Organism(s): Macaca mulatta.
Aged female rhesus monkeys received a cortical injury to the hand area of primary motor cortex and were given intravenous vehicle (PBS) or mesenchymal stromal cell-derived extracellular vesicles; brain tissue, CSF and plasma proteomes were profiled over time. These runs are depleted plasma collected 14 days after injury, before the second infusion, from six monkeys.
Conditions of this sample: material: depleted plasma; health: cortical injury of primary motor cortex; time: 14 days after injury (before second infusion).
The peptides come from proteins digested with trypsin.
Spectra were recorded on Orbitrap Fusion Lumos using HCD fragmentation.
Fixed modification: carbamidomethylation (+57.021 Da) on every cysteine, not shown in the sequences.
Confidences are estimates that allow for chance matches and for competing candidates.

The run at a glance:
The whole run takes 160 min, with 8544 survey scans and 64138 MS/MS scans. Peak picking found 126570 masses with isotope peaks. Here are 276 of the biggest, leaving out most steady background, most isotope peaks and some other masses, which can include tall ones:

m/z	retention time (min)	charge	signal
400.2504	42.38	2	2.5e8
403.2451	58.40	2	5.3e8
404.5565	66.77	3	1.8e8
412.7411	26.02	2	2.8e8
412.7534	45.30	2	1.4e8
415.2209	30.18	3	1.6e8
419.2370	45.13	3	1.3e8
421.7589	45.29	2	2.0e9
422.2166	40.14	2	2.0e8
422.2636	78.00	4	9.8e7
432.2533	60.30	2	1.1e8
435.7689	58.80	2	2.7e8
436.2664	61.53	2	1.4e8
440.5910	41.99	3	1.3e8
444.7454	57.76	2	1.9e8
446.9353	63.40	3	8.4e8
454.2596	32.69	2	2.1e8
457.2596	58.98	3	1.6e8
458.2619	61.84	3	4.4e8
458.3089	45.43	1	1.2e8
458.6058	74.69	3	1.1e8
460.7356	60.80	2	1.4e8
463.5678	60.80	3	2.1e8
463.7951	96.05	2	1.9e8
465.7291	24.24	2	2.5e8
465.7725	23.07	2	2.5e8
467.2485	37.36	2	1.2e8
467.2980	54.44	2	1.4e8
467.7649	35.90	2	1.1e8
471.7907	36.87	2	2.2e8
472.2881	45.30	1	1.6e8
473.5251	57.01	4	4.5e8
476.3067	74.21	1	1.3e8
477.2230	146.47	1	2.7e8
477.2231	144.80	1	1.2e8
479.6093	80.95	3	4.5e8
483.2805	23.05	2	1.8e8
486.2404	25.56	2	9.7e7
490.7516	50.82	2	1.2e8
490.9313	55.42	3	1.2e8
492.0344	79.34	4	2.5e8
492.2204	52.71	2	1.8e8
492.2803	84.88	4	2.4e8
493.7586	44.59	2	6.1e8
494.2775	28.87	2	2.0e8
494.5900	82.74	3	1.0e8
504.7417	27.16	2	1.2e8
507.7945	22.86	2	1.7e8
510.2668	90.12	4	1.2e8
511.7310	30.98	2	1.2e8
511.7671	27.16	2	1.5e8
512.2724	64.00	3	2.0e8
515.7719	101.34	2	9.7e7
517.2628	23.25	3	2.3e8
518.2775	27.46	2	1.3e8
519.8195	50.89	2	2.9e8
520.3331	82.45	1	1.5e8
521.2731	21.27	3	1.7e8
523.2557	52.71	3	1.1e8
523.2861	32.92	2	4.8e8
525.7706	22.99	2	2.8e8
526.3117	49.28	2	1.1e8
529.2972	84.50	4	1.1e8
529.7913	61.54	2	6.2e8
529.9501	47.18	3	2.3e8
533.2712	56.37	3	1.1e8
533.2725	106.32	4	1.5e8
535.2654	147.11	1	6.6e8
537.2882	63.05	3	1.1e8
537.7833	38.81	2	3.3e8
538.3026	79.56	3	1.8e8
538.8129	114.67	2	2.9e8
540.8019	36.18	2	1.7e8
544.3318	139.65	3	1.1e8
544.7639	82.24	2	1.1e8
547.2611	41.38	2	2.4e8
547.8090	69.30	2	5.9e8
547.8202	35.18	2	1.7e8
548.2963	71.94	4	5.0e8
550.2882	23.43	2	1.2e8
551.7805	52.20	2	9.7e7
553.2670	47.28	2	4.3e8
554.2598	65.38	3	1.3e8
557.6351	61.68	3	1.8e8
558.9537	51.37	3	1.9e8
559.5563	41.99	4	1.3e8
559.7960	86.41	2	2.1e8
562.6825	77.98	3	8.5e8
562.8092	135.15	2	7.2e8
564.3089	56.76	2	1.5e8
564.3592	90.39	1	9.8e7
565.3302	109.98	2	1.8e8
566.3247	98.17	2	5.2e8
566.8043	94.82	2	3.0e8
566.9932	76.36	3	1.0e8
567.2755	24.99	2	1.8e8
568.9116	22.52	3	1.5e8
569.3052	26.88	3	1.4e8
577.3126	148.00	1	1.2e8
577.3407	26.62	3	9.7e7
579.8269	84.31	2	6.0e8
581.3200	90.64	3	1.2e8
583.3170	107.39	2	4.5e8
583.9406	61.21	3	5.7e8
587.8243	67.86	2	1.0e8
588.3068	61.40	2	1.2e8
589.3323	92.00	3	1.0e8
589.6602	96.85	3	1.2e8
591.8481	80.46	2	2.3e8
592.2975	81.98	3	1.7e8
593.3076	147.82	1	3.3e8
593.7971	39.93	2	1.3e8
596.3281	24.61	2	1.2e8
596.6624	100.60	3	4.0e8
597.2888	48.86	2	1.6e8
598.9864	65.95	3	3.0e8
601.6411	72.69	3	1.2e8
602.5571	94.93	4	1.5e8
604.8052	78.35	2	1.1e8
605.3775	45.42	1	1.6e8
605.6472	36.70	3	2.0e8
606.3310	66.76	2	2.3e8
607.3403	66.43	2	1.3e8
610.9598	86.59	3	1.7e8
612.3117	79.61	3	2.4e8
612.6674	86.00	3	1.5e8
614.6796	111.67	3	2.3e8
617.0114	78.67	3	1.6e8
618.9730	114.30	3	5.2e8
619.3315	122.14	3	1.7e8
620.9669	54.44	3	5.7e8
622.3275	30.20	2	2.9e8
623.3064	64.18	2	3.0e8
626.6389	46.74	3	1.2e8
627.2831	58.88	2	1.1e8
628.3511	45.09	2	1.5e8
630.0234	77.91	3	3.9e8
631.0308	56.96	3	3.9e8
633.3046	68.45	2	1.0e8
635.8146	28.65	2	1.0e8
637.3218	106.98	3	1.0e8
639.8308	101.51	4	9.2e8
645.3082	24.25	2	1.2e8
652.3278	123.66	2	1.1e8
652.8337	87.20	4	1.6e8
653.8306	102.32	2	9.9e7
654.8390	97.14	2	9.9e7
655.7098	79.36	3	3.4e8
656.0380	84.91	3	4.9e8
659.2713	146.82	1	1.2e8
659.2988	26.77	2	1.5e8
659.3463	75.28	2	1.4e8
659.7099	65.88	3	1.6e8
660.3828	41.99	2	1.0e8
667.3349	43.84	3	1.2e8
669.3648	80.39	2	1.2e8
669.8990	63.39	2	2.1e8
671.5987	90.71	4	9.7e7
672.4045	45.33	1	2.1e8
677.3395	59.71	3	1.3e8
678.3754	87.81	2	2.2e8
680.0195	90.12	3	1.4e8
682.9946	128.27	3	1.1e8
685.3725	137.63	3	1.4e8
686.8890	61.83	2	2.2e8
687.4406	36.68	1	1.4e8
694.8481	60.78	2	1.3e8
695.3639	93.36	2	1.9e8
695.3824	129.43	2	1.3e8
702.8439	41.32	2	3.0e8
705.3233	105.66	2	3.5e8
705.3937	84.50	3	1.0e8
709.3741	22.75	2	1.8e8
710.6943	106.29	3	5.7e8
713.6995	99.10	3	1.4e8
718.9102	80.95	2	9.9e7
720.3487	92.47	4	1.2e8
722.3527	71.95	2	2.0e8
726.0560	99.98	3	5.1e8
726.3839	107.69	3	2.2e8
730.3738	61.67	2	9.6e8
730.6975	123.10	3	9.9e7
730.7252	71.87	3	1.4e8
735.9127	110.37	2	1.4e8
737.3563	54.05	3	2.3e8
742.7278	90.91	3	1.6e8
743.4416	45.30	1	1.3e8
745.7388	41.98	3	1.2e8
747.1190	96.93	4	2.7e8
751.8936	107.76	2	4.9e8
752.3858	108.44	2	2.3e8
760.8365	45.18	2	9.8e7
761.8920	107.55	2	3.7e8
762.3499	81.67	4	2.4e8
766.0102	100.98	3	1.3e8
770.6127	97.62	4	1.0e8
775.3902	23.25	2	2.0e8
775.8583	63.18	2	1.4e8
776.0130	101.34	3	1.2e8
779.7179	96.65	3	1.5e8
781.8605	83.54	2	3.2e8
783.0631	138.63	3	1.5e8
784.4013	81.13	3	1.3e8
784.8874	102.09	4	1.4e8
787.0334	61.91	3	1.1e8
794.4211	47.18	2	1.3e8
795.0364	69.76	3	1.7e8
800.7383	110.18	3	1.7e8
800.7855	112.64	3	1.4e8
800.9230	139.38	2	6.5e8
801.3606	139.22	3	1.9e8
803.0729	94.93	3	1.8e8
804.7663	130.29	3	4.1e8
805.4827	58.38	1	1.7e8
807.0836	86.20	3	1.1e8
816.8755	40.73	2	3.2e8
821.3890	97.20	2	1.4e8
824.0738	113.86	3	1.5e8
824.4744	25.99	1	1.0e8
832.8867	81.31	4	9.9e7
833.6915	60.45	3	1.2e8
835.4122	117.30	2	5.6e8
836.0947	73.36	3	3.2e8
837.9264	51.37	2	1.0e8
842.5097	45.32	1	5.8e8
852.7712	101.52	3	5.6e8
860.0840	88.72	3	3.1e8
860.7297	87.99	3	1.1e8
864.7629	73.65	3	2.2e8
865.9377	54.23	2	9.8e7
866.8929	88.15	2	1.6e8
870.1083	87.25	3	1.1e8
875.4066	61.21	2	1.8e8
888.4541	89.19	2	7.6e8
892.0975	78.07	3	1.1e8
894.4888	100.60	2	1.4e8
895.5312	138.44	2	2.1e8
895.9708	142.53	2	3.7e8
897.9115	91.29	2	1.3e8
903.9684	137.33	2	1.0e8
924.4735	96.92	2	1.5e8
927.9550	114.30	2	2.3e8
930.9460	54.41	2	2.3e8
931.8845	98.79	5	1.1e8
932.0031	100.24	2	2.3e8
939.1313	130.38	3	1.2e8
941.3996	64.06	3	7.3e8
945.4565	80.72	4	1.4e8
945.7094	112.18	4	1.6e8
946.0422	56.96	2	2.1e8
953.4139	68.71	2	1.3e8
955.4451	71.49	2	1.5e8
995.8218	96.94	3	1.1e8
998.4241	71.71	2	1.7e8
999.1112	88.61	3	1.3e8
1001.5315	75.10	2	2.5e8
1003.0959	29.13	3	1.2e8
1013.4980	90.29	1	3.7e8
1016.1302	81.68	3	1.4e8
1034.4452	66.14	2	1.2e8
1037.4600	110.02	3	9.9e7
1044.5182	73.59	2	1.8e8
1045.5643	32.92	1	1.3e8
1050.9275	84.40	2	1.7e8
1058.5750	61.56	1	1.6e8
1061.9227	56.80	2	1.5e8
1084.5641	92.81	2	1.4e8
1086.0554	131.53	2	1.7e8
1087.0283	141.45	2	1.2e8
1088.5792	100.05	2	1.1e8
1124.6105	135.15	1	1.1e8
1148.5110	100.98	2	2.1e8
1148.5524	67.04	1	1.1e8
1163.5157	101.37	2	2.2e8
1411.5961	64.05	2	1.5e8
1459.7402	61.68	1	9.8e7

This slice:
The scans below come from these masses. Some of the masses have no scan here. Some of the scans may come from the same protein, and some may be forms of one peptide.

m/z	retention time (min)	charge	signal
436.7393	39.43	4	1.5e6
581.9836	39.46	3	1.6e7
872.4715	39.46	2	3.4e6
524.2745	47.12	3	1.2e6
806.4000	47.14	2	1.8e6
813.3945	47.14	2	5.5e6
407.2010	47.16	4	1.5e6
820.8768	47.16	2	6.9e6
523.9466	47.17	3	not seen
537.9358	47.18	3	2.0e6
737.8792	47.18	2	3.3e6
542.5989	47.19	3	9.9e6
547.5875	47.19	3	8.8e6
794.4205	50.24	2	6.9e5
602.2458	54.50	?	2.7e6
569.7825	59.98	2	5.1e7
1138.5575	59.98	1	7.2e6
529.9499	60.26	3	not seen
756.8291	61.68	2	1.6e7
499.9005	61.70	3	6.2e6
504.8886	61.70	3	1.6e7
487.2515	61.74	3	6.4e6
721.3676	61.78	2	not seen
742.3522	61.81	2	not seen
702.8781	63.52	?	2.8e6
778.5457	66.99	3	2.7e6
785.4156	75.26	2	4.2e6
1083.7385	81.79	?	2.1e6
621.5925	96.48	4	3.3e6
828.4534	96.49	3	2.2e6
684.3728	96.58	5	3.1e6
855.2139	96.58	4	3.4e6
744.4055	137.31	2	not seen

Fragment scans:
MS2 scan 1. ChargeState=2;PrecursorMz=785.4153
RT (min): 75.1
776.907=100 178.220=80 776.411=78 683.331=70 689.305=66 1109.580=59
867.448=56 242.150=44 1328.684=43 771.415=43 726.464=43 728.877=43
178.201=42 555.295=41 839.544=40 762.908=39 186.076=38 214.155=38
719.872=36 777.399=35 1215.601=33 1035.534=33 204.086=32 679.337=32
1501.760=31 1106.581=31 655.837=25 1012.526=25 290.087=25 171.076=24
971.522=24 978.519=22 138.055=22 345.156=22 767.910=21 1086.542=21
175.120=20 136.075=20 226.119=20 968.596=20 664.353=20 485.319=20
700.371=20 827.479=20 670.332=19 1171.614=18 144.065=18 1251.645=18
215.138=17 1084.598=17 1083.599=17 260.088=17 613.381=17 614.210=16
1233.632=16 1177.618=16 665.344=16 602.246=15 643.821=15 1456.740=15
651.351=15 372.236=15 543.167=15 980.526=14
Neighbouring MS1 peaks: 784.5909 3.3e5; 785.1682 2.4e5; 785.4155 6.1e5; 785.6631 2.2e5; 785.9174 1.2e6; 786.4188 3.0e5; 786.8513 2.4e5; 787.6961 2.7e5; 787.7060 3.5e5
Marked peaks: 776.91 -> precursor-NH3++; 776.41 -> precursor-H2O++; 242.15 -> b2+; 1328.68 -> y13+; 728.88 -> y14++; 214.16 -> a2+; 719.87 -> y14-H2O++; 1215.60 -> y12+; 655.84 -> y13-H2O++; 971.52 -> y10+; 1086.54 -> y11+; 485.32 -> y4+; 827.48 -> y8+; 260.09 -> DGS internal; 1456.74 -> y14+; 372.24 -> y3+
Possible peptides:
1) IQIEDGSGDAVLS[-18.0106]RK (confidence 0.70)

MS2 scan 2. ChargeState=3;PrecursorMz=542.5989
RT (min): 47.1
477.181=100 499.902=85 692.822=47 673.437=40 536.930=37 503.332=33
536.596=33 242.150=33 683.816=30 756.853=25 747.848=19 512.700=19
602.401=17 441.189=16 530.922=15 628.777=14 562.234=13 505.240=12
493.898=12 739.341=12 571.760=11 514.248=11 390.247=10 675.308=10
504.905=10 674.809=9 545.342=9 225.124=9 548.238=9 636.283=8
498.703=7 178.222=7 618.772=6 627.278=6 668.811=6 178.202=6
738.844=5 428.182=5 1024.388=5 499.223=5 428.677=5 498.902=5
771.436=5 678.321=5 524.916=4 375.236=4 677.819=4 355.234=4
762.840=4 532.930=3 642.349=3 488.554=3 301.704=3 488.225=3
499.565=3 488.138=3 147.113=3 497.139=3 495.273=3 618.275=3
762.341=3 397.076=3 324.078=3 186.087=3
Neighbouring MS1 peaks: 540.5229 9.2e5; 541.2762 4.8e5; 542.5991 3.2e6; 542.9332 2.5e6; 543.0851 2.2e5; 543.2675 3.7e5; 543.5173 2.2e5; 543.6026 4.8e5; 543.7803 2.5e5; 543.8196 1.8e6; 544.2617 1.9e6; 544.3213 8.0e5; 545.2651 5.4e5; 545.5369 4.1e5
Marked peaks: 692.82 -> y13++; 673.44 -> y6+; 536.93 -> precursor-NH3+++; 503.33 -> y4+; 536.60 -> precursor-H2O+++; 242.15 -> b2+; 683.82 -> y13-H2O++; 756.85 -> y14++; 747.85 -> y14-H2O++; 602.40 -> y5+; 505.24 -> y10-H2O++; 571.76 -> y11++; 514.25 -> y10++; 390.25 -> y3+; 504.91 -> y14+++; 225.12 -> b2-NH3+; 636.28 -> y12++; 627.28 -> y12-H2O++; 1024.39 -> b10+; 355.23 -> b3+; 301.70 -> y5++; 147.11 -> y1+
Possible peptides:
1) IQIEDGSGDAVLSRK with a calcium ion in place of two protons (+37.947 Da) (unlocalised) (confidence 0.90)

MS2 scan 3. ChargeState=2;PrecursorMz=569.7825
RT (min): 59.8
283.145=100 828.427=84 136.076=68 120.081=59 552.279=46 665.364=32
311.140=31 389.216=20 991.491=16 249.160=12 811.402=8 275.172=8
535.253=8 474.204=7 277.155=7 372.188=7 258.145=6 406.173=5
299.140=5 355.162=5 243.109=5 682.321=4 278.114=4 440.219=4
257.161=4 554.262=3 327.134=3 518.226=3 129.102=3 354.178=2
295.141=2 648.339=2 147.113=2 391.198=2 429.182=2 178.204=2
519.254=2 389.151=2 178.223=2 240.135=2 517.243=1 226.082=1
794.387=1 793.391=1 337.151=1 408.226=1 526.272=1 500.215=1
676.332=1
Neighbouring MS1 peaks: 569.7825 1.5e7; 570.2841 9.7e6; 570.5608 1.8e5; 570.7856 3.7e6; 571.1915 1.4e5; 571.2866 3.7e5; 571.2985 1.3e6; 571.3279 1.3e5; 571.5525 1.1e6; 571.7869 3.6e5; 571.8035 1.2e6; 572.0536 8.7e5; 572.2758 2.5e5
Marked peaks: 283.15 -> a2+; 828.43 -> y6+; 136.08 -> imm(Y); 120.08 -> imm(F); 552.28 -> y4+; 665.36 -> y5+; 311.14 -> b2+; 389.22 -> y3+; 991.49 -> y7+; 249.16 -> YI-CO internal; 811.40 -> y6-NH3+; 275.17 -> y2+; 535.25 -> y4-NH3+; 474.20 -> b3+; 277.16 -> YI internal; 372.19 -> y3-NH3+; 258.15 -> y2-NH3+; 406.17 -> YNQ internal; 299.14 -> YY-CO internal; 243.11 -> NQ internal; 278.11 -> YN internal; 440.22 -> YYI internal; 257.16 -> y2-H2O+; 554.26 -> YIYN internal; 327.13 -> YY internal; 129.10 -> y1-H2O+; 648.34 -> y5-NH3+; 147.11 -> y1+; 391.20 -> IYN internal; 519.25 -> IYNQ internal
Possible peptides:
1) FYYIYNQK (confidence 0.99)

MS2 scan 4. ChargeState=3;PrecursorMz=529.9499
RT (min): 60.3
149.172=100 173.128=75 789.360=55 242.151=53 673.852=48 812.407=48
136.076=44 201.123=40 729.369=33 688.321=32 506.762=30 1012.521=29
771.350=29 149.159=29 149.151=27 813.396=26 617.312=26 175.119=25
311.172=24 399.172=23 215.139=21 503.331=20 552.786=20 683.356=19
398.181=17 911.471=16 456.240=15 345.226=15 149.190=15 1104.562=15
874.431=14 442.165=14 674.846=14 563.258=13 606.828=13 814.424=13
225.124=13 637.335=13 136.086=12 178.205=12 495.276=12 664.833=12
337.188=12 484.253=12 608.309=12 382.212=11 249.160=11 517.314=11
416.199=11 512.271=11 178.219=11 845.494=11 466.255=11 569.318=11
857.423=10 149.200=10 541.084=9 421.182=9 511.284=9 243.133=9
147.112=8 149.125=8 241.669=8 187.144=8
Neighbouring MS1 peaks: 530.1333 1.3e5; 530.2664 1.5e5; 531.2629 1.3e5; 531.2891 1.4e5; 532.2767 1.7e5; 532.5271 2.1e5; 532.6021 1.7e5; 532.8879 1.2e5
Relative to scan 2, this peptide measures about 37.95 Da lighter. Shared peaks include scan 2's b2+, y1+ and y4+. Shifted by that mass, divided by the ion's charge: that scan's y10++ to 495.28, y11++ to 552.79, y12++ to 617.31, y13++ to 673.85.
Marked peaks: 242.15 -> b2+; 673.85 -> y13++; 729.37 -> y14-NH3++; 617.31 -> y12++; 503.33 -> y4+; 552.79 -> y11++; 1104.56 -> y11+; 225.12 -> b2-NH3+; 495.28 -> y10++; 664.83 -> y13-H2O++; 608.31 -> y12-H2O++; 845.49 -> y8+; 147.11 -> y1+
Possible peptides:
1) IQIEDGSGDAVLSRK (confidence 0.99)

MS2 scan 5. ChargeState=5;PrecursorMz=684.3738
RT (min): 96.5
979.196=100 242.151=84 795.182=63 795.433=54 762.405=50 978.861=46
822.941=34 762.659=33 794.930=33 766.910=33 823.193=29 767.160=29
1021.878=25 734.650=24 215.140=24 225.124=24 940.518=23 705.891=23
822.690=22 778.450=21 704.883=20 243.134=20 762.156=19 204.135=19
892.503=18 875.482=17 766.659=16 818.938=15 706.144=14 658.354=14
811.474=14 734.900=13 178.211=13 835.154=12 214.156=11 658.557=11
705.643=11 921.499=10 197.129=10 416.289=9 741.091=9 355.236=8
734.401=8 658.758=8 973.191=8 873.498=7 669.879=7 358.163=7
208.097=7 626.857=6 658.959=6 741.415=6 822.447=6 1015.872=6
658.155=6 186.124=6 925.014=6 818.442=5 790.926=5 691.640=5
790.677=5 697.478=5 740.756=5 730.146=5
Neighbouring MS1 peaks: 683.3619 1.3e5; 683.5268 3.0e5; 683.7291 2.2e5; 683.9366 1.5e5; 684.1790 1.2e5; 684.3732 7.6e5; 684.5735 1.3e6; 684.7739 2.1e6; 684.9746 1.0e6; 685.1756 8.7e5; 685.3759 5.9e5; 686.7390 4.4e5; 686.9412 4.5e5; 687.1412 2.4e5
Marked peaks: 979.20 -> y28+++ 13C; 242.15 -> b2+; 978.86 -> y28+++; 1021.88 -> y29+++; 225.12 -> b2-NH3+; 940.52 -> y27+++; 778.45 -> y21+++; 704.88 -> y13++; 204.14 -> y2+; 892.50 -> y25+++; 875.48 -> y16++; 818.94 -> y15++; 811.47 -> y22+++; 835.15 -> y23+++; 214.16 -> a2+; 416.29 -> y4+; 741.09 -> y20+++ 13C; 355.24 -> b3+; 873.50 -> y24+++; 358.16 -> IED internal; 186.12 -> y2-H2O+; 925.01 -> y17++; 740.76 -> y20+++
Possible peptides:
1) IQIEDGSGDAVLSRKVLLDGVQNPRPEDLVGK (confidence 0.99)

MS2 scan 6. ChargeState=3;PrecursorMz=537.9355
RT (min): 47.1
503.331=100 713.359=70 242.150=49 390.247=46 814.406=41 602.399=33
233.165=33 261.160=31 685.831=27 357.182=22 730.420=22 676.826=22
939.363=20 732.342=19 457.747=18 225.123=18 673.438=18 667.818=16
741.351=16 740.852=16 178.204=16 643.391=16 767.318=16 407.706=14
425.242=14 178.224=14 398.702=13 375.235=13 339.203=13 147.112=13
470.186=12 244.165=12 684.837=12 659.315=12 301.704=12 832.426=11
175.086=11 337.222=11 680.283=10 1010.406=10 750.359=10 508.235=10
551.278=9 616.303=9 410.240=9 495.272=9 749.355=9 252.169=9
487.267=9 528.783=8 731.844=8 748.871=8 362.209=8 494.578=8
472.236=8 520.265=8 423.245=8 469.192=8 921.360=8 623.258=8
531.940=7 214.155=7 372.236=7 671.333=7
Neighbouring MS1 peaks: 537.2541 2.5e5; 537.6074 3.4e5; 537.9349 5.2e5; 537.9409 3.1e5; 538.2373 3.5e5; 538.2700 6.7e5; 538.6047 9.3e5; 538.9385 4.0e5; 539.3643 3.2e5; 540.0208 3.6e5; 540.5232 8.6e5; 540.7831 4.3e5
Relative to scan 4, this peptide measures about 23.96 Da heavier. Shared peaks include scan 4's b2+, y1+, y4+ and y10++. Shifted by that mass, divided by the ion's charge: that scan's y13++ to 685.83.
Marked peaks: 503.33 -> y4+; 242.15 -> b2+; 390.25 -> y3+; 602.40 -> y5+; 685.83 -> y13++; 676.83 -> y13-H2O++; 939.36 -> b9+; 225.12 -> b2-NH3+; 673.44 -> y6+; 741.35 -> y14-NH3++; 740.85 -> y14-H2O++; 767.32 -> b7+; 147.11 -> y1+; 301.70 -> y5++; 337.22 -> y6++; 680.28 -> b6+; 1010.41 -> b10+; 508.24 -> b4+; 495.27 -> y10++; 252.17 -> y4++; 423.25 -> y8++; 921.36 -> b9-H2O+; 623.26 -> b5+; 531.94 -> precursor-H2O+++; 214.16 -> a2+; 372.24 -> y3-H2O+
Possible peptides:
1) IQIEDGSGDAVLSRK with an aluminium ion in place of three protons (+23.958 Da); the site is not settled (confidence 0.90)

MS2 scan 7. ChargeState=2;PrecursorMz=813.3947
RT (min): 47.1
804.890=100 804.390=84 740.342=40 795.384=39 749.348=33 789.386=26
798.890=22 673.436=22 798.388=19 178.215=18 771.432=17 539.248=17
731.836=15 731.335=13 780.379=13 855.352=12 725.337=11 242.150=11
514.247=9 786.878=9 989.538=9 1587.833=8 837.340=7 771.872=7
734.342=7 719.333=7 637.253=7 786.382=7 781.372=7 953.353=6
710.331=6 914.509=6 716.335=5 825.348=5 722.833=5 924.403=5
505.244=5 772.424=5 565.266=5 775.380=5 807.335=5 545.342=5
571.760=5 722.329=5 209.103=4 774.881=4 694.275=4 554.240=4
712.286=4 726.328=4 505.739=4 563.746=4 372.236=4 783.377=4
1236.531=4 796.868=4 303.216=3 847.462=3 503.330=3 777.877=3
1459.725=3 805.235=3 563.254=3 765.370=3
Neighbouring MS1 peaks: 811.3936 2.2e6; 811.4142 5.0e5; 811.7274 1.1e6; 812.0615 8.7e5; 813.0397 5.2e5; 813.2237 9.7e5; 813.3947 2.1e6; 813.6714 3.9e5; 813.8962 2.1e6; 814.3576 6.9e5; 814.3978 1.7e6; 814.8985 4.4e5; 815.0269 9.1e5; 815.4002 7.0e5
The same neutral mass as scan 2, at another charge and at about the same time. A modification may sit on another residue here, which would move the fragments between the two sites. Recurring here: that scan's b2+, y4+ and y6+.
Marked peaks: 804.89 -> precursor-H2O++ 13C; 804.39 -> precursor-H2O++; 740.34 -> b14++; 673.44 -> y6+; 771.43 -> y7-NH3+; 731.84 -> b14-H2O++ 13C; 731.34 -> b14-H2O++; 242.15 -> b2+; 989.54 -> y10+; 637.25 -> b5+; 953.35 -> b9+; 914.51 -> y9-H2O+; 694.28 -> b6+; 372.24 -> y3-H2O+; 303.22 -> y2+; 503.33 -> y4+
Possible peptides:
1) IQIEDGSGDAVLSRK with a calcium ion in place of two protons (+37.947 Da); the site is not settled (confidence 0.90)

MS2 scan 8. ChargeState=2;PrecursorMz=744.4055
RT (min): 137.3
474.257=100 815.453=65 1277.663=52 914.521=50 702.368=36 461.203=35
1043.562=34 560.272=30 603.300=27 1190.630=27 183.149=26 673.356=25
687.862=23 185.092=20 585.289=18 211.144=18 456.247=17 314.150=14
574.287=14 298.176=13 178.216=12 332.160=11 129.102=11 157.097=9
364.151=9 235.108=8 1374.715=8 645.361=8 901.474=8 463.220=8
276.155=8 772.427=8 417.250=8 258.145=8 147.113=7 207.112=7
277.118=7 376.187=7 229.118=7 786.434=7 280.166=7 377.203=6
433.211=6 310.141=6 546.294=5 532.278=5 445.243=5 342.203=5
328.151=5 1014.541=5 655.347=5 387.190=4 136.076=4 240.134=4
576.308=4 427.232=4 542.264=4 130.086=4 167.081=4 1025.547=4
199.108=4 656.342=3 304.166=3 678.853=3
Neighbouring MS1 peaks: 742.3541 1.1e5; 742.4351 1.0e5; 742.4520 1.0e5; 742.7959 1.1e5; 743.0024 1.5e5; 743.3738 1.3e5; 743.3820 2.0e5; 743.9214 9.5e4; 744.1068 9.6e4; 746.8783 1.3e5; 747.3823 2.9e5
Marked peaks: 474.26 -> y4+; 815.45 -> y7+; 1277.66 -> y11+; 914.52 -> y8+; 702.37 -> y6+; 461.20 -> PSFE internal; 1043.56 -> y9+; 560.27 -> PSFEV internal; 603.30 -> y5+; 1190.63 -> y10+; 183.15 -> a2+; 673.36 -> b6+; 687.86 -> y12++; 185.09 -> PS internal; 585.29 -> y5-H2O+; 211.14 -> b2+; 456.25 -> y4-H2O+; 314.15 -> PSF-H2O internal; 574.29 -> b5+; 298.18 -> b3+; 332.16 -> PSF internal; 129.10 -> y1-H2O+; 157.10 -> PS-CO internal; 364.15 -> SFE internal; 235.11 -> SF internal; 1374.72 -> y12+; 645.36 -> a6+; 463.22 -> SFEV internal; 276.16 -> y2+; 417.25 -> a4+; 258.15 -> y2-H2O+; 147.11 -> y1+; 207.11 -> SF-CO internal; 277.12 -> FE internal; 376.19 -> FEV internal; 229.12 -> EV internal; 786.43 -> b7+; 280.17 -> b3-H2O+; 377.20 -> y3+; 310.14 -> EPT-H2O internal; 546.29 -> a5+; 445.24 -> b4+; 342.20 -> EVI internal; 328.15 -> EPT internal; 1014.54 -> b9+; 655.35 -> b6-H2O+; 427.23 -> b4-H2O+; 130.09 -> y1-NH3+; 167.08 -> PS-H2O internal; 1025.55 -> y9-H2O+; 199.11 -> PT internal; 678.85 -> y12-H2O++
Possible peptides:
1) LPSFEVIVEPTEK (confidence 0.99)

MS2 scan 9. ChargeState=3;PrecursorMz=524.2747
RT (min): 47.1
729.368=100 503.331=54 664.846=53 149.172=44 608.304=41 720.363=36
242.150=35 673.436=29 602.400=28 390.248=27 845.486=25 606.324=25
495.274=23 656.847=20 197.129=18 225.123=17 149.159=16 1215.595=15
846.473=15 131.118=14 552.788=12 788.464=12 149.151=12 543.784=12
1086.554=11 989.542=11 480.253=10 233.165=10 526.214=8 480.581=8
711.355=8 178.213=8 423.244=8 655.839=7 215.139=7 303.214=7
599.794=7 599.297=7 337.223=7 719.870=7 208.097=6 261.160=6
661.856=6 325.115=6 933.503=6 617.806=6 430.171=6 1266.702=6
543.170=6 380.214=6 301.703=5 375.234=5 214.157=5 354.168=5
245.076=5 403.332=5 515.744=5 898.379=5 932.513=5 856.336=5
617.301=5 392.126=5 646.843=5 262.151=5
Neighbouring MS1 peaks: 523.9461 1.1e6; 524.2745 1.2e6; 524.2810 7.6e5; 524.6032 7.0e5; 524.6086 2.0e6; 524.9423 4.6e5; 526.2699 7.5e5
Against scan 4, the neutral mass is about 17.03 Da lighter. Shared peaks include scan 4's y4+, y8+, y10++, y11++ and y12++. Shifted by that mass: that scan's b2+ to 225.12.
Marked peaks: 729.37 -> y14++; 503.33 -> y4+; 664.85 -> y13-H2O++; 608.30 -> y12-H2O++; 720.36 -> y14-H2O++; 673.44 -> y6+; 602.40 -> y5+; 390.25 -> y3+; 845.49 -> y8+; 495.27 -> y10++; 197.13 -> a2+; 225.12 -> b2+; 1215.60 -> y12-H2O+; 552.79 -> y11++; 788.46 -> y7+; 543.78 -> y11-H2O++; 1086.55 -> y11-H2O+; 989.54 -> y10+; 423.24 -> y8++; 303.21 -> y2+; 337.22 -> y6++; 208.10 -> b2-NH3+; 617.81 -> y12++ 13C; 301.70 -> y5++; 354.17 -> Q[-17.0265]IE internal; 245.08 -> ED internal; 898.38 -> b9+; 932.51 -> y9+; 617.30 -> y12++
Possible peptides:
1) IQ[-17.0265]IEDGSGDAVLSRK (confidence 0.65)

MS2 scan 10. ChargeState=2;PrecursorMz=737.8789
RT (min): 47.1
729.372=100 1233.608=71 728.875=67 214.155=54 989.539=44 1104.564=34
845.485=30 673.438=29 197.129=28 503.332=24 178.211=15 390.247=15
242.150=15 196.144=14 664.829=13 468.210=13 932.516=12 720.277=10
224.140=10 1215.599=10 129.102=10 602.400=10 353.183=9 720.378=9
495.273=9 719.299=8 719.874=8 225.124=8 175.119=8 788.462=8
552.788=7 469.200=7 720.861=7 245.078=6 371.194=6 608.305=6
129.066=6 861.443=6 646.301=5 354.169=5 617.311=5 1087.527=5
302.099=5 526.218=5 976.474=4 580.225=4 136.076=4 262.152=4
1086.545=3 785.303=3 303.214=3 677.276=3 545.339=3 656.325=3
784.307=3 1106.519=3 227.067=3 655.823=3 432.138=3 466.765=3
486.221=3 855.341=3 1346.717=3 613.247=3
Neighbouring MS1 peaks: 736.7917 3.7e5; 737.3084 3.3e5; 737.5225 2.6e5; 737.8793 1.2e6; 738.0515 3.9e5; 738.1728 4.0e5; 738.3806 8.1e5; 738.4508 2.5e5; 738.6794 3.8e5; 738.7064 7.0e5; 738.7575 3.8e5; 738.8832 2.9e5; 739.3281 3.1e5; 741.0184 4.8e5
Relative to scan 4, this peptide measures about 113.08 Da lighter. Shared peaks include scan 4's y4+, y8+, y10++, y11+, y11++ and y12++.
Marked peaks: 729.37 -> precursor-NH3++; 1233.61 -> y12+; 728.88 -> precursor-H2O++; 214.16 -> a2+; 989.54 -> y10+; 1104.56 -> y11+; 845.49 -> y8+; 673.44 -> y6+; 503.33 -> y4+; 390.25 -> y3+; 242.15 -> b2+; 664.83 -> b13++; 468.21 -> b4-H2O+; 932.52 -> y9+; 224.14 -> b2-H2O+; 1215.60 -> y12-H2O+; 129.10 -> y1-H2O+; 602.40 -> y5+; 353.18 -> b3-H2O+; 495.27 -> y10++; 225.12 -> b2-NH3+; 788.46 -> y7+; 552.79 -> y11++; 469.20 -> b4-NH3+; 245.08 -> ED internal; 371.19 -> b3+; 608.31 -> y12-H2O++; 354.17 -> b3-NH3+; 617.31 -> y12++; 302.10 -> EDG internal; 526.22 -> b5-NH3+; 785.30 -> b8-NH3+; 303.21 -> y2+; 656.33 -> b13-H2O++ 13C; 784.31 -> b8-H2O+; 227.07 -> ED-H2O internal; 655.82 -> b13-H2O++; 466.77 -> y9++; 486.22 -> b4+; 855.34 -> b9-H2O+; 613.25 -> b6-NH3+
Possible peptides:
1) QIEDGSGDAVLSRK (confidence 0.99)

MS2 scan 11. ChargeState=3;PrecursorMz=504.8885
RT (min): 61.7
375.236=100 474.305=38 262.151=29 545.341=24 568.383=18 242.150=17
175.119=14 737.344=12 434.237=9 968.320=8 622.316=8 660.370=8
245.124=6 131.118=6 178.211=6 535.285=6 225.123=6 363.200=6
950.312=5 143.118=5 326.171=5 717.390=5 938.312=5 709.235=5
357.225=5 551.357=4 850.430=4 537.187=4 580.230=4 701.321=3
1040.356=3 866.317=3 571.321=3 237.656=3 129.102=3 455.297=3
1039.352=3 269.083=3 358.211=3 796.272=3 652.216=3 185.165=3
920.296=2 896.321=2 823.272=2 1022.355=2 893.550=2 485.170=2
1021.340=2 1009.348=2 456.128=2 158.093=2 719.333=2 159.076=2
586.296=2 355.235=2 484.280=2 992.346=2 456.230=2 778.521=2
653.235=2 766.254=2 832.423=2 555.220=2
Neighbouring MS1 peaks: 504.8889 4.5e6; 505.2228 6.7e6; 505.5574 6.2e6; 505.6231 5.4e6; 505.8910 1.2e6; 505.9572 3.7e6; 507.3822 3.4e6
Marked peaks: 375.24 -> y3+; 474.31 -> y4+; 262.15 -> y2+; 545.34 -> y5+; 242.15 -> b2+; 175.12 -> y1+; 968.32 -> b9+; 660.37 -> y6+; 245.12 -> y2-NH3+; 225.12 -> b2-NH3+; 950.31 -> b9-H2O+; 717.39 -> y7+; 709.24 -> b6+; 357.23 -> y3-H2O+; 537.19 -> b4+; 1040.36 -> b10+ 13C; 237.66 -> y4++; 1039.35 -> b10+; 358.21 -> y3-NH3+; 796.27 -> b7+; 652.22 -> b5+; 1021.34 -> b10-H2O+; 158.09 -> y1-NH3+; 355.24 -> b3+
Possible peptides:
1) IQIEDGSGDAVLSR with an iron(III) ion in place of three protons (+52.911 Da); the site is not settled (confidence 0.90)

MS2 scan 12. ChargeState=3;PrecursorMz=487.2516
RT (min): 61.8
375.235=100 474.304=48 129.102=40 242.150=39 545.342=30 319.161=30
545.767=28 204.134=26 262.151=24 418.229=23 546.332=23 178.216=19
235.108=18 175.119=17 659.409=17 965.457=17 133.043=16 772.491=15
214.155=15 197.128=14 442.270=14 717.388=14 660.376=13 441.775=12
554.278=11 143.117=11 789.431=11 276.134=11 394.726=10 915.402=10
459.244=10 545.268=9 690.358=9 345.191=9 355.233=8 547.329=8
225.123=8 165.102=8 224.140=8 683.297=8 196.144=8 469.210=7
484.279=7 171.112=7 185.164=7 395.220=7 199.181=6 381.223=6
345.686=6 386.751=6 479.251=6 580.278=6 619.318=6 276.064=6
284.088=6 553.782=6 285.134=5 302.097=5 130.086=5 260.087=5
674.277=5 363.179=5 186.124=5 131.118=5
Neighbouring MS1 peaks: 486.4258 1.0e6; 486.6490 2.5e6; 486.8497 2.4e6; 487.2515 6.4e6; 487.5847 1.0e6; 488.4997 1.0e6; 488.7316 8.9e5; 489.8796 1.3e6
Against scan 11, this peptide measures about 52.91 Da lighter. Recurring here: that scan's b3+, y1+, y2+, y3+, y4+, y5+, y6+ and y7+. Moved by the same mass: scan 11's b4+ to 484.28, b9+ to 915.40.
Marked peaks: 375.24 -> y3+; 474.30 -> y4+; 242.15 -> b2+; 545.34 -> y5+; 262.15 -> y2+; 175.12 -> y1+; 214.16 -> a2+; 717.39 -> y7+; 660.38 -> y6+; 915.40 -> b9+; 355.23 -> b3+; 225.12 -> b2-NH3+; 224.14 -> b2-H2O+; 484.28 -> b4+; 284.09 -> EDG-H2O internal; 302.10 -> EDG internal; 260.09 -> DGS internal
Possible peptides:
1) IQIEDGSGDAVLSR (confidence 0.99)

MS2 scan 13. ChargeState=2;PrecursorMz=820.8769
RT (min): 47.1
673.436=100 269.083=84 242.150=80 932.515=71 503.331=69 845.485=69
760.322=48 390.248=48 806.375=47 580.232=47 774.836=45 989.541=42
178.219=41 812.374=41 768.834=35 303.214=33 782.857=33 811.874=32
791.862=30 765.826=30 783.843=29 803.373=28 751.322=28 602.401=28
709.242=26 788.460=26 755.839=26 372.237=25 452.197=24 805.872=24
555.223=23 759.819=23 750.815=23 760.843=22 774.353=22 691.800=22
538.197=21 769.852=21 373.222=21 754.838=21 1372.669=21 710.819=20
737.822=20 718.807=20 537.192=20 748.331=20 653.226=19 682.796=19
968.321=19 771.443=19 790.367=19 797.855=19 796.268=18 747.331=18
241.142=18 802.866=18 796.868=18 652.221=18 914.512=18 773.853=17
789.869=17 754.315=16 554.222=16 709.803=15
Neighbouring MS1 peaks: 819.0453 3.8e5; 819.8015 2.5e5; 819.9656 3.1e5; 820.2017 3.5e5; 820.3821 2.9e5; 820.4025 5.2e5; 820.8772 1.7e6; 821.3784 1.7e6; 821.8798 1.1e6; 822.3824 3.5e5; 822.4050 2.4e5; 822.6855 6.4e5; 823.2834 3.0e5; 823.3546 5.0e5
Relative to scan 4, the neutral mass is about 52.91 Da heavier. Shared peaks include scan 4's b2+, y4+ and y8+.
Marked peaks: 673.44 -> y6+; 242.15 -> b2+; 932.52 -> y9+; 503.33 -> y4+; 845.49 -> y8+; 390.25 -> y3+; 989.54 -> y10+; 812.37 -> precursor-NH3++; 303.21 -> y2+; 811.87 -> precursor-H2O++; 602.40 -> y5+; 709.24 -> b6+; 788.46 -> y7+; 372.24 -> y3-H2O+; 691.80 -> y13-NH3++; 373.22 -> y3-NH3+; 537.19 -> b4+; 968.32 -> b9+; 771.44 -> y7-NH3+; 796.27 -> b7+; 652.22 -> b5+; 914.51 -> y9-H2O+
Possible peptides:
1) IQIEDGSGDAVLSRK, carrying an iron(III) ion in place of three protons (+52.911 Da) at an undetermined site (confidence 0.90)

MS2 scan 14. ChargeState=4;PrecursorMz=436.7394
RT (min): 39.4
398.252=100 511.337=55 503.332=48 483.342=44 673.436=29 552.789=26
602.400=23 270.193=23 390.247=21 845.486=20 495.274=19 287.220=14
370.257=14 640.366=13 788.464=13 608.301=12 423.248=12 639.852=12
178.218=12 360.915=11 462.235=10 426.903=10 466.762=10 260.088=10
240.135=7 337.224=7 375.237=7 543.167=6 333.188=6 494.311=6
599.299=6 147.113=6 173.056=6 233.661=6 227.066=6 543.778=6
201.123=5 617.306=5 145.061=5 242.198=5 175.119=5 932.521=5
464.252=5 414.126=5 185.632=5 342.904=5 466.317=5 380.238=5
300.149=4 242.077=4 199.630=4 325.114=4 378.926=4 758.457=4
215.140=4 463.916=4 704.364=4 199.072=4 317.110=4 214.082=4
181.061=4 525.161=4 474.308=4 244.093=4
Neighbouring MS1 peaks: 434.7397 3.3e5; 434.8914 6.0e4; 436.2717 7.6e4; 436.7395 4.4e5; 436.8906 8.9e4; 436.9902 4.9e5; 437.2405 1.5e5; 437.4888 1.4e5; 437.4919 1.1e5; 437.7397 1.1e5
Relative to scan 4, the neutral mass is about 156.10 Da heavier. Shared peaks include that scan's y1+, y4+, y8+, y10++, y11++ and y12++. Shifted by that mass: that scan's b2+ to 398.25 (b3+ here).
Marked peaks: 398.25 -> b3+; 511.34 -> b4+; 503.33 -> y4+; 483.34 -> a4+; 673.44 -> y6+; 552.79 -> y11++; 602.40 -> y5+; 270.19 -> b2+; 390.25 -> y3+; 845.49 -> y8+; 495.27 -> y10++; 370.26 -> a3+; 788.46 -> y7+; 608.30 -> y12-H2O++; 423.25 -> y8++; 466.76 -> y9++; 260.09 -> DGS internal; 337.22 -> y6++; 494.31 -> b4-NH3+; 147.11 -> y1+; 173.06 -> DG internal; 543.78 -> y11-H2O++; 201.12 -> LS internal; 617.31 -> y12++; 145.06 -> GS internal; 242.20 -> a2+; 932.52 -> y9+; 380.24 -> b3-H2O+; 242.08 -> DGS-H2O internal; 199.63 -> b3++; 317.11 -> DGSG internal; 244.09 -> GDA internal
Possible peptides:
1) RIQIEDGSGDAVLSRK (confidence 0.99)

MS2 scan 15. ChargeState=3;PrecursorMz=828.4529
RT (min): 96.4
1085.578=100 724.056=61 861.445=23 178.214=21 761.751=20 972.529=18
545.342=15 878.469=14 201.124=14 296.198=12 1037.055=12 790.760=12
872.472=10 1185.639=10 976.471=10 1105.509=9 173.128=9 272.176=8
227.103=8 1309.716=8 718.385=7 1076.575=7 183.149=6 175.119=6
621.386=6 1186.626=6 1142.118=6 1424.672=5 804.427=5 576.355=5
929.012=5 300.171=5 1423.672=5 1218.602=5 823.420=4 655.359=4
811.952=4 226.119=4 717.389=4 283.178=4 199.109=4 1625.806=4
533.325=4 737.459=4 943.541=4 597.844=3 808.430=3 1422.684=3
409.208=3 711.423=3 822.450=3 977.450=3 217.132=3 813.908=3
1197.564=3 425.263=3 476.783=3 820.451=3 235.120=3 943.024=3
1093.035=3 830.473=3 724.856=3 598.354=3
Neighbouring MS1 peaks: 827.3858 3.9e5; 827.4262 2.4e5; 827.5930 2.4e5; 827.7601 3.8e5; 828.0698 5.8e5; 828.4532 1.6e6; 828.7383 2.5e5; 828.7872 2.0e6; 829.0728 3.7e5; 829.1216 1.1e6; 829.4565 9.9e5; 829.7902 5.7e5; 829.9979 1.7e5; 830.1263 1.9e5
Relative to scan 12, the neutral mass is about 1023.60 Da heavier. Recurring here: scan 12's y1+, y5+ and y7+.
Marked peaks: 1085.58 -> y20++; 724.06 -> y20+++; 861.45 -> y9+; 761.75 -> y21+++; 972.53 -> y18++; 545.34 -> y5+; 201.12 -> b2+; 296.20 -> b3-H2O+; 1037.06 -> y19++; 790.76 -> y22+++; 872.47 -> y16++; 1185.64 -> y22++; 976.47 -> y10+; 1105.51 -> y11+; 173.13 -> a2+; 227.10 -> PE internal; 1076.58 -> y20-H2O++; 175.12 -> y1+; 1142.12 -> y21++; 804.43 -> y8+; 929.01 -> y17++; 1218.60 -> y12+; 811.95 -> b14++; 717.39 -> y7+; 199.11 -> PE-CO internal; 808.43 -> y15++; 822.45 -> precursor-H2O+++
Possible peptides:
1) ISLPESLKRIQIEDGSGDAVLSR (confidence 0.99)

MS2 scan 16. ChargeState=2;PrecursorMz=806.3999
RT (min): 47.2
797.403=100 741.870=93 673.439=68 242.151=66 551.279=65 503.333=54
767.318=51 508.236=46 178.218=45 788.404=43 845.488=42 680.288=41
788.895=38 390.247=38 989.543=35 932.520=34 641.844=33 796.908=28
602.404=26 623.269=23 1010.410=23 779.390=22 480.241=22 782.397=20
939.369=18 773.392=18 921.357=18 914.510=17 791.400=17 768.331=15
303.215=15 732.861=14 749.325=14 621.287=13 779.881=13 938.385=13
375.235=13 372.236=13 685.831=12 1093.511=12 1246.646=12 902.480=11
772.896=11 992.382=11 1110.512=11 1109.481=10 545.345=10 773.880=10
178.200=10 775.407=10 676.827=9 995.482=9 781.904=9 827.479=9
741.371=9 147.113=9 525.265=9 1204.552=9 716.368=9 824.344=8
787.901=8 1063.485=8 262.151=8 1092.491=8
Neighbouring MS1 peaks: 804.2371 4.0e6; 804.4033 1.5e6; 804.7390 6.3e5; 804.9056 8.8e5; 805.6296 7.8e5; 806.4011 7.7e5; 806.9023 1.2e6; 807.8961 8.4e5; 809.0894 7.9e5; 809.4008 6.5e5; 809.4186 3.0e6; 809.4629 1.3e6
The same neutral mass as scan 6, at another charge and at about the same time. Recurring here: scan 6's b9+, b10+, y1+, y3+, y4+, y5+, y6+ and y13++.
Marked peaks: 797.40 -> precursor-H2O++; 673.44 -> y6+; 242.15 -> b2+; 503.33 -> y4+; 767.32 -> b7+; 508.24 -> b4+; 845.49 -> y8+; 680.29 -> b6+; 390.25 -> y3+; 989.54 -> y10+; 932.52 -> y9+; 602.40 -> y5+; 623.27 -> b5+; 1010.41 -> b10+; 480.24 -> a4+; 939.37 -> b9+; 921.36 -> b9-H2O+; 914.51 -> y9-H2O+; 303.22 -> y2+; 372.24 -> y3-H2O+; 685.83 -> y13++; 1109.48 -> b11+; 676.83 -> y13-H2O++; 827.48 -> y8-H2O+; 147.11 -> y1+; 1204.55 -> b12-H2O+; 824.34 -> b8+
Possible peptides:
1) IQIEDGSGDAVLSRK + an aluminium ion in place of three protons (+23.958 Da) (site open) (confidence 0.90)

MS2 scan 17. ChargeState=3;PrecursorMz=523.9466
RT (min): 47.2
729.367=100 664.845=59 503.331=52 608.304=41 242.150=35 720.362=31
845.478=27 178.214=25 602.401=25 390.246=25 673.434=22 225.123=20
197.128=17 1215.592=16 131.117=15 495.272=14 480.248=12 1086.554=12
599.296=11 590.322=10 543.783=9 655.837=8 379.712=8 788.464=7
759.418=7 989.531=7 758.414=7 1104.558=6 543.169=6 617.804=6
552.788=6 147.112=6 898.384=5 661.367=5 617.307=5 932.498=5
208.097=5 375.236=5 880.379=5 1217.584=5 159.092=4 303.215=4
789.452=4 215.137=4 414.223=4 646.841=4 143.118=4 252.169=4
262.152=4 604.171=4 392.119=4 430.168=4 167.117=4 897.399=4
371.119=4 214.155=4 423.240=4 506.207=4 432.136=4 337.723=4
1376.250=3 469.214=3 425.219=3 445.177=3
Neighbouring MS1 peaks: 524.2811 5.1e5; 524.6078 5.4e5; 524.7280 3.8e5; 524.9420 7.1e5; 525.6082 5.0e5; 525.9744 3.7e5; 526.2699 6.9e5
Marked peaks: nothing assigned
Possible peptides: unknown

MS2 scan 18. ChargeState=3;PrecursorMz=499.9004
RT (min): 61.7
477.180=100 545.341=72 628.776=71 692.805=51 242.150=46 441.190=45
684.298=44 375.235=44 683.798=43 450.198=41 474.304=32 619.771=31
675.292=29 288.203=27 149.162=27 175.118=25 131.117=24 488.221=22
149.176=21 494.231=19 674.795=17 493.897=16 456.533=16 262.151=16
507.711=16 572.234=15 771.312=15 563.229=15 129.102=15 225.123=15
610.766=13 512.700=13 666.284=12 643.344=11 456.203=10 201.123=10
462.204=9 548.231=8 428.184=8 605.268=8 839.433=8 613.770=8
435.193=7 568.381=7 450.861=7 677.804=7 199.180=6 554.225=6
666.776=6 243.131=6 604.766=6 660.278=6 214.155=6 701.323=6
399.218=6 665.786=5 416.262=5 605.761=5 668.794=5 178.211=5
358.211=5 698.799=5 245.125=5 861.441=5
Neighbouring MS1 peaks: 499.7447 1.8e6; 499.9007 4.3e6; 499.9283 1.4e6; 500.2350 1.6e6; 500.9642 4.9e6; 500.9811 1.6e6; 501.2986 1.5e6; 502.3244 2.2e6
Compared with scan 12, this peptide measures about 37.95 Da heavier. Shared peaks include that scan's b2+, y1+, y2+, y3+, y4+ and y5+.
Marked peaks: 545.34 -> y5+; 628.78 -> y12++; 692.81 -> y13++; 242.15 -> b2+; 684.30 -> y13-NH3++; 375.24 -> y3+; 683.80 -> y13-H2O++; 474.30 -> y4+; 619.77 -> y12-H2O++; 175.12 -> y1+; 494.23 -> precursor-H2O+++ 13C; 493.90 -> precursor-H2O+++; 262.15 -> y2+; 507.71 -> y10++; 572.23 -> y11++; 563.23 -> y11-H2O++; 225.12 -> b2-NH3+; 643.34 -> y6-NH3+; 201.12 -> LS internal; 462.20 -> y13+++; 214.16 -> a2+; 358.21 -> y3-NH3+; 245.13 -> y2-NH3+; 861.44 -> y9+
Possible peptides:
1) IQIEDGSGDAVLSR, carrying a calcium ion in place of two protons (+37.947 Da) at an undetermined site (confidence 0.90)

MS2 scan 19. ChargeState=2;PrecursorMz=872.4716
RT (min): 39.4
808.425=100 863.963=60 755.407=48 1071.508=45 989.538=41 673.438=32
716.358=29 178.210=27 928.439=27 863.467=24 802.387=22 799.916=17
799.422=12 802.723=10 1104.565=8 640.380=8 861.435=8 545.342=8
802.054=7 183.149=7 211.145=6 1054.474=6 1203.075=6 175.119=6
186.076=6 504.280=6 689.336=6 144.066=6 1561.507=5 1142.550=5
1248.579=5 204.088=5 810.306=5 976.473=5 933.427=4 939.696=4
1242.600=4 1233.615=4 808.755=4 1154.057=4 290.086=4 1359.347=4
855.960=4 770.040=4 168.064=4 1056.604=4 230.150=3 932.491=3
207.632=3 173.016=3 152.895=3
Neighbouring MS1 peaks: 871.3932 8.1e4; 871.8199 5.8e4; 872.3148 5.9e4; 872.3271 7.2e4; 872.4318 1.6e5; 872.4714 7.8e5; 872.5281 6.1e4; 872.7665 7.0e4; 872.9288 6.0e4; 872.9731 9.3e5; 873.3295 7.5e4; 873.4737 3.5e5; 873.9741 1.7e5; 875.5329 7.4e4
Against scan 10, this peptide measures about 269.19 Da heavier. The peaks in common include scan 10's y6+, y10+, y11+ and y12+. Shifted by that mass, divided by the ion's charge: that scan's b3+ to 640.38 (b5+ here), b4+ to 755.41 (b6+ here), b13++ to 799.42 (b15++ here).
Marked peaks: 863.96 -> precursor-NH3++; 755.41 -> b6+; 1071.51 -> b10+; 989.54 -> y10+; 673.44 -> y6+; 863.47 -> precursor-H2O++; 799.42 -> b15++; 1104.57 -> y11+; 640.38 -> b5+; 1054.47 -> b10-NH3+; 1142.55 -> b11+; 1233.62 -> y12+
Possible peptides:
1) RIQIEDGSGDAVLSRK (confidence 0.90)

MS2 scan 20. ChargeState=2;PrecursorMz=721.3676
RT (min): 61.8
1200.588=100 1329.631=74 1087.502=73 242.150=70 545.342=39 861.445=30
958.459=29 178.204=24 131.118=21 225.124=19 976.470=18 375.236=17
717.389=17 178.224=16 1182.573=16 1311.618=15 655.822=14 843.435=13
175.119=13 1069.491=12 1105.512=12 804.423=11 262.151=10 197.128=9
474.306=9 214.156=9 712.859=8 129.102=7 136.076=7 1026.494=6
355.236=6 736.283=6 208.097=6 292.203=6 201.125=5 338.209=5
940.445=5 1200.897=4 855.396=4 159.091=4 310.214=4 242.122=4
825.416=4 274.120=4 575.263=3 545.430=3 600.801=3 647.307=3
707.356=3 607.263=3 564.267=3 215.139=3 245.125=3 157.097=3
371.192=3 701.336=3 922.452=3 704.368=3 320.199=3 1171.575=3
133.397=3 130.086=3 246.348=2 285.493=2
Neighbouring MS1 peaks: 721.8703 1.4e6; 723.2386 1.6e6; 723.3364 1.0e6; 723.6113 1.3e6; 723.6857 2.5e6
Relative to scan 12, the neutral mass is about 18.01 Da lighter. Recurring here: scan 12's b2+, b3+, y1+, y2+, y3+, y4+, y5+ and y7+.
Marked peaks: 1200.59 -> y12+; 1087.50 -> y11+; 242.15 -> b2+; 545.34 -> y5+; 861.45 -> y9+; 958.46 -> y10+; 225.12 -> b2-NH3+; 375.24 -> y3+; 717.39 -> y7+; 1182.57 -> y12-H2O+; 1311.62 -> y13-NH3+; 655.82 -> y13-H2O++; 843.44 -> y9-H2O+; 175.12 -> y1+; 1069.49 -> y11-H2O+; 804.42 -> y8+; 262.15 -> y2+; 474.31 -> y4+; 214.16 -> a2+; 712.86 -> precursor-NH3++; 355.24 -> b3+; 201.13 -> LS internal; 338.21 -> b3-NH3+; 940.45 -> y10-H2O+; 600.80 -> y12++; 564.27 -> b5-NH3+; 245.13 -> y2-NH3+; 371.19 -> QIE internal
Possible peptides:
1) IQIED[-18.0106]GSGDAVLSR (confidence 0.75)
2) IQIE[-18.0106]DGSGDAVLSR (confidence 0.10)
Same sequence; the site is what is uncertain.

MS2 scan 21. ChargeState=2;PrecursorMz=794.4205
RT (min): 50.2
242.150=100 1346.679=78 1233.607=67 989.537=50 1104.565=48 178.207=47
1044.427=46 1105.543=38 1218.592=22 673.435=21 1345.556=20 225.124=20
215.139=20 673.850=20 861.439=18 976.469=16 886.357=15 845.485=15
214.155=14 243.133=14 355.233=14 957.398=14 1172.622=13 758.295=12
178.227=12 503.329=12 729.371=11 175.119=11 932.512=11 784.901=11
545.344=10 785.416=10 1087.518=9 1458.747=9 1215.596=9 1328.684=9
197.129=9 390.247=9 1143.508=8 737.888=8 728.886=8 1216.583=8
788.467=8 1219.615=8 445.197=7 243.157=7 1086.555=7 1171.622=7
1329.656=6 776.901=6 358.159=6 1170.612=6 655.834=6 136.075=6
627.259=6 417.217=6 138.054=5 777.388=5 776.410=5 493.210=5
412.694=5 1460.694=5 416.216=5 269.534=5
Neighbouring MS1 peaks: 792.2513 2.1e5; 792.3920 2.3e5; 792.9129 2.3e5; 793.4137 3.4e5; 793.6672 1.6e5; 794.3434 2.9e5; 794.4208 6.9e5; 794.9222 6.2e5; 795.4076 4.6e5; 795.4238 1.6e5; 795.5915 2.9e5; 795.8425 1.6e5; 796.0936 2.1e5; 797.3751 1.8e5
The same neutral mass as scan 4, at another charge, but 10 min earlier. Recurring here: that scan's b2+, y4+, y8+, y11+ and y13++.
Marked peaks: 242.15 -> b2+; 1346.68 -> y13+; 1233.61 -> y12+; 989.54 -> y10+; 1104.57 -> y11+; 673.44 -> y6+; 225.12 -> b2-NH3+; 215.14 -> IE-CO internal; 673.85 -> y13++; 845.49 -> y8+; 214.16 -> a2+; 243.13 -> IE internal; 355.23 -> b3+; 503.33 -> y4+; 729.37 -> y14-NH3++; 932.51 -> y9+; 785.42 -> precursor-H2O++; 1215.60 -> y12-H2O+; 1328.68 -> y13-H2O+; 390.25 -> y3+; 737.89 -> y14++; 1216.58 -> y12-NH3+; 788.47 -> y7+; 1086.56 -> y11-H2O+; 1329.66 -> y13-NH3+; 358.16 -> IED internal
Possible peptides:
1) IQIEDGSGDAVLSRK (confidence 0.99)

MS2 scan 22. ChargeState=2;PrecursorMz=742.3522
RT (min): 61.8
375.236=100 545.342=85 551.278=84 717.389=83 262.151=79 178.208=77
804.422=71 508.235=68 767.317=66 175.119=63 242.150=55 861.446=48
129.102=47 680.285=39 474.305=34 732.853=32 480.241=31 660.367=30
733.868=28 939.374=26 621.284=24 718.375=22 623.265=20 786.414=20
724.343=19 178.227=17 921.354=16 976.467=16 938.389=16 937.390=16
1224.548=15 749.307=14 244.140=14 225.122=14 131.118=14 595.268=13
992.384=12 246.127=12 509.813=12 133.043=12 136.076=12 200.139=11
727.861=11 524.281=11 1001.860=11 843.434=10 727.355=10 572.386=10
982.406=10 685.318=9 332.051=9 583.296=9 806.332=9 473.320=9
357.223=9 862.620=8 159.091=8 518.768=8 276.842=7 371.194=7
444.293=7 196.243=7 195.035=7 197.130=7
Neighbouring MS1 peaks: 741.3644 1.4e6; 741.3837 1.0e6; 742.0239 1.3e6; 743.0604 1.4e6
Against scan 12, the neutral mass is about 23.96 Da heavier. The peaks in common include that scan's b2+, y1+, y2+, y3+, y4+, y5+, y6+ and y7+. Moved by the same mass: that scan's b4+ to 508.24, b9+ to 939.37.
Marked peaks: 375.24 -> y3+; 545.34 -> y5+; 717.39 -> y7+; 262.15 -> y2+; 804.42 -> y8+; 508.24 -> b4+; 767.32 -> b7+; 175.12 -> y1+; 242.15 -> b2+; 861.45 -> y9+; 680.29 -> b6+; 474.31 -> y4+; 480.24 -> a4+; 660.37 -> y6+; 939.37 -> b9+; 623.27 -> b5+; 786.41 -> y8-H2O+; 921.35 -> b9-H2O+; 976.47 -> y10+; 1224.55 -> y12-H2O+; 749.31 -> b7-H2O+; 244.14 -> y2-H2O+; 225.12 -> b2-NH3+; 595.27 -> a5+; 992.38 -> b10-H2O+; 843.43 -> y9-H2O+; 806.33 -> b8-H2O+; 357.22 -> y3-H2O+
Possible peptides:
1) IQIEDGSGDAVLSR plus an aluminium ion in place of three protons (+23.958 Da), site not determined (confidence 0.90)

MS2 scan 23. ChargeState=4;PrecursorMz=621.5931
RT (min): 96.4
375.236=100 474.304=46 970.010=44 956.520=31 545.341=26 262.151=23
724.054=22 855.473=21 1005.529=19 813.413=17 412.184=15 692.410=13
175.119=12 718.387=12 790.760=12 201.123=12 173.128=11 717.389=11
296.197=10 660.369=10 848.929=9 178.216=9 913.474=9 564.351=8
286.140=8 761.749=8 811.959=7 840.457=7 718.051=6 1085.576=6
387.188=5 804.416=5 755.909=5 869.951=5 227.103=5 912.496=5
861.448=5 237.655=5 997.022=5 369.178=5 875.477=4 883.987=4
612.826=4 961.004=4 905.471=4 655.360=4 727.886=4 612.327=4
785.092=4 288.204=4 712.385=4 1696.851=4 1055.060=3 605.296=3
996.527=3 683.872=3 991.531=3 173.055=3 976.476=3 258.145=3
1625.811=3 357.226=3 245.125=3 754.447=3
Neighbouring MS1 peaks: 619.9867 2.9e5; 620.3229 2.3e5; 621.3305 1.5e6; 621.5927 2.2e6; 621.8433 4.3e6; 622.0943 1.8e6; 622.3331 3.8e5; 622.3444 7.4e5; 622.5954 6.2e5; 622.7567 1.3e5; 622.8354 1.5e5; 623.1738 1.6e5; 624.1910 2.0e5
The same neutral mass as scan 15, at another charge and at about the same time. The peaks in common include scan 15's y7+, y8+, y9+, y10+, y20++, y20+++, y21+++ and y22+++.
Marked peaks: 375.24 -> y3+; 474.30 -> y4+; 970.01 -> b18++; 545.34 -> y5+; 262.15 -> y2+; 724.05 -> y20+++; 1005.53 -> b19++; 175.12 -> y1+; 790.76 -> y22+++; 201.12 -> b2+; 173.13 -> a2+; 717.39 -> y7+; 296.20 -> b3-H2O+; 660.37 -> y6+; 761.75 -> y21+++; 811.96 -> b14++; 1085.58 -> y20++; 804.42 -> y8+; 227.10 -> PE internal; 912.50 -> b17++; 861.45 -> y9+; 237.66 -> y4++; 997.02 -> b19-NH3++; 875.48 -> b16-NH3++; 883.99 -> b16++; 961.00 -> b18-H2O++; 1055.06 -> b20++; 996.53 -> b19-H2O++; 976.48 -> y10+; 357.23 -> y3-H2O+; 245.13 -> y2-NH3+; 754.45 -> b13++
Possible peptides:
1) ISLPESLKRIQIEDGSGDAVLSR (confidence 0.99)
Likely co-fragmented peptide: DGLTYQYLIR (2+, m/z 621.33): 173.06 -> b2+; 286.14 -> b3+; 288.20 -> y2+; 387.19 -> b4+; 564.35 -> y4+; 692.41 -> y5+; 855.47 -> y6+; 956.52 -> y7+

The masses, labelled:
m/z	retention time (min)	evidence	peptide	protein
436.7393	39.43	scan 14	RIQIEDGSGDAVLSRK	Complement C3 (H9EXI6)
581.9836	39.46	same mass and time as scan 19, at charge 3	RIQIEDGSGDAVLSRK	Complement C3 (H9EXI6)
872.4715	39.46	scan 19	RIQIEDGSGDAVLSRK	Complement C3 (H9EXI6)
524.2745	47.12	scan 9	IQ[-17.0265]IEDGSGDAVLSRK (uncertain)	Complement C3 (H9EXI6), if the peptide is right
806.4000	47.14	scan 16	IQIEDGSGDAVLSRK plus an aluminium ion in place of three protons (+23.958 Da), site not determined	Complement C3 (H9EXI6)
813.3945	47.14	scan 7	IQIEDGSGDAVLSRK plus a calcium ion in place of two protons (+37.947 Da), site not determined	Complement C3 (H9EXI6)
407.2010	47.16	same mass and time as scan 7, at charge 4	IQIEDGSGDAVLSRK, carrying a calcium ion in place of two protons (+37.947 Da) at an undetermined site	Complement C3 (H9EXI6)
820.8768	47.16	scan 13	IQIEDGSGDAVLSRK with an iron(III) ion in place of three protons (+52.911 Da) (unlocalised)	Complement C3 (H9EXI6)
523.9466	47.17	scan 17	unknown	-
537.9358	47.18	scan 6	IQIEDGSGDAVLSRK with an aluminium ion in place of three protons (+23.958 Da) (unlocalised)	Complement C3 (H9EXI6)
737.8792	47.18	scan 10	QIEDGSGDAVLSRK	Complement C3 (H9EXI6)
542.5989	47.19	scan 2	IQIEDGSGDAVLSRK plus a calcium ion in place of two protons (+37.947 Da), site not determined	Complement C3 (H9EXI6)
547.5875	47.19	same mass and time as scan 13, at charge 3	IQIEDGSGDAVLSRK and an iron(III) ion in place of three protons (+52.911 Da), position not fixed by the fragments	Complement C3 (H9EXI6)
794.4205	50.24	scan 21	IQIEDGSGDAVLSRK	Complement C3 (H9EXI6)
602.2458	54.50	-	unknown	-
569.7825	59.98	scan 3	FYYIYNQK	Complement C3 (H9EXI6)
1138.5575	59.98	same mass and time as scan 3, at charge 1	FYYIYNQK	Complement C3 (H9EXI6)
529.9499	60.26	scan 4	IQIEDGSGDAVLSRK	Complement C3 (H9EXI6)
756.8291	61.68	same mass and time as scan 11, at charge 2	IQIEDGSGDAVLSR and an iron(III) ion in place of three protons (+52.911 Da), position not fixed by the fragments	Complement C3 (H9EXI6)
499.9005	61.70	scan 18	IQIEDGSGDAVLSR with a calcium ion in place of two protons (+37.947 Da); the site is not settled	Complement C3 (H9EXI6)
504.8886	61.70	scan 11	IQIEDGSGDAVLSR plus an iron(III) ion in place of three protons (+52.911 Da), site not determined	Complement C3 (H9EXI6)
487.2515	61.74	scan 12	IQIEDGSGDAVLSR	Complement C3 (H9EXI6)
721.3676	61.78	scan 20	IQIED[-18.0106]GSGDAVLSR (site uncertain)	Complement C3 (H9EXI6)
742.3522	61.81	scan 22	IQIEDGSGDAVLSR with an aluminium ion in place of three protons (+23.958 Da) (unlocalised)	Complement C3 (H9EXI6)
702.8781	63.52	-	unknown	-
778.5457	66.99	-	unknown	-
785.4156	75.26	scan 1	IQIEDGSGDAVLS[-18.0106]RK (uncertain)	Complement C3 (H9EXI6), if the peptide is right
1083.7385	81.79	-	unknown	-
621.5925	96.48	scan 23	ISLPESLKRIQIEDGSGDAVLSR	Complement C3 (H9EXI6)
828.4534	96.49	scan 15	ISLPESLKRIQIEDGSGDAVLSR	Complement C3 (H9EXI6)
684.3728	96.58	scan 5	IQIEDGSGDAVLSRKVLLDGVQNPRPEDLVGK	Complement C3 (H9EXI6)
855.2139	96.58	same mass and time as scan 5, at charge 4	IQIEDGSGDAVLSRKVLLDGVQNPRPEDLVGK	Complement C3 (H9EXI6)
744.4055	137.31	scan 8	LPSFEVIVEPTEK	Complement C3 (H9EXI6)

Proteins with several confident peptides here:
- Scans 2, 3, 4, 5, 6, 7, 8, 10, 11, 12, 13, 14, 15, 16, 18, 19, 20, 21, 22 and 23: 8 peptides of Complement C3 (C3, H9EXI6). These scans cover residues 229-249 and 282-322 of its 1663 residues. Scans 1 and 9 may belong here too.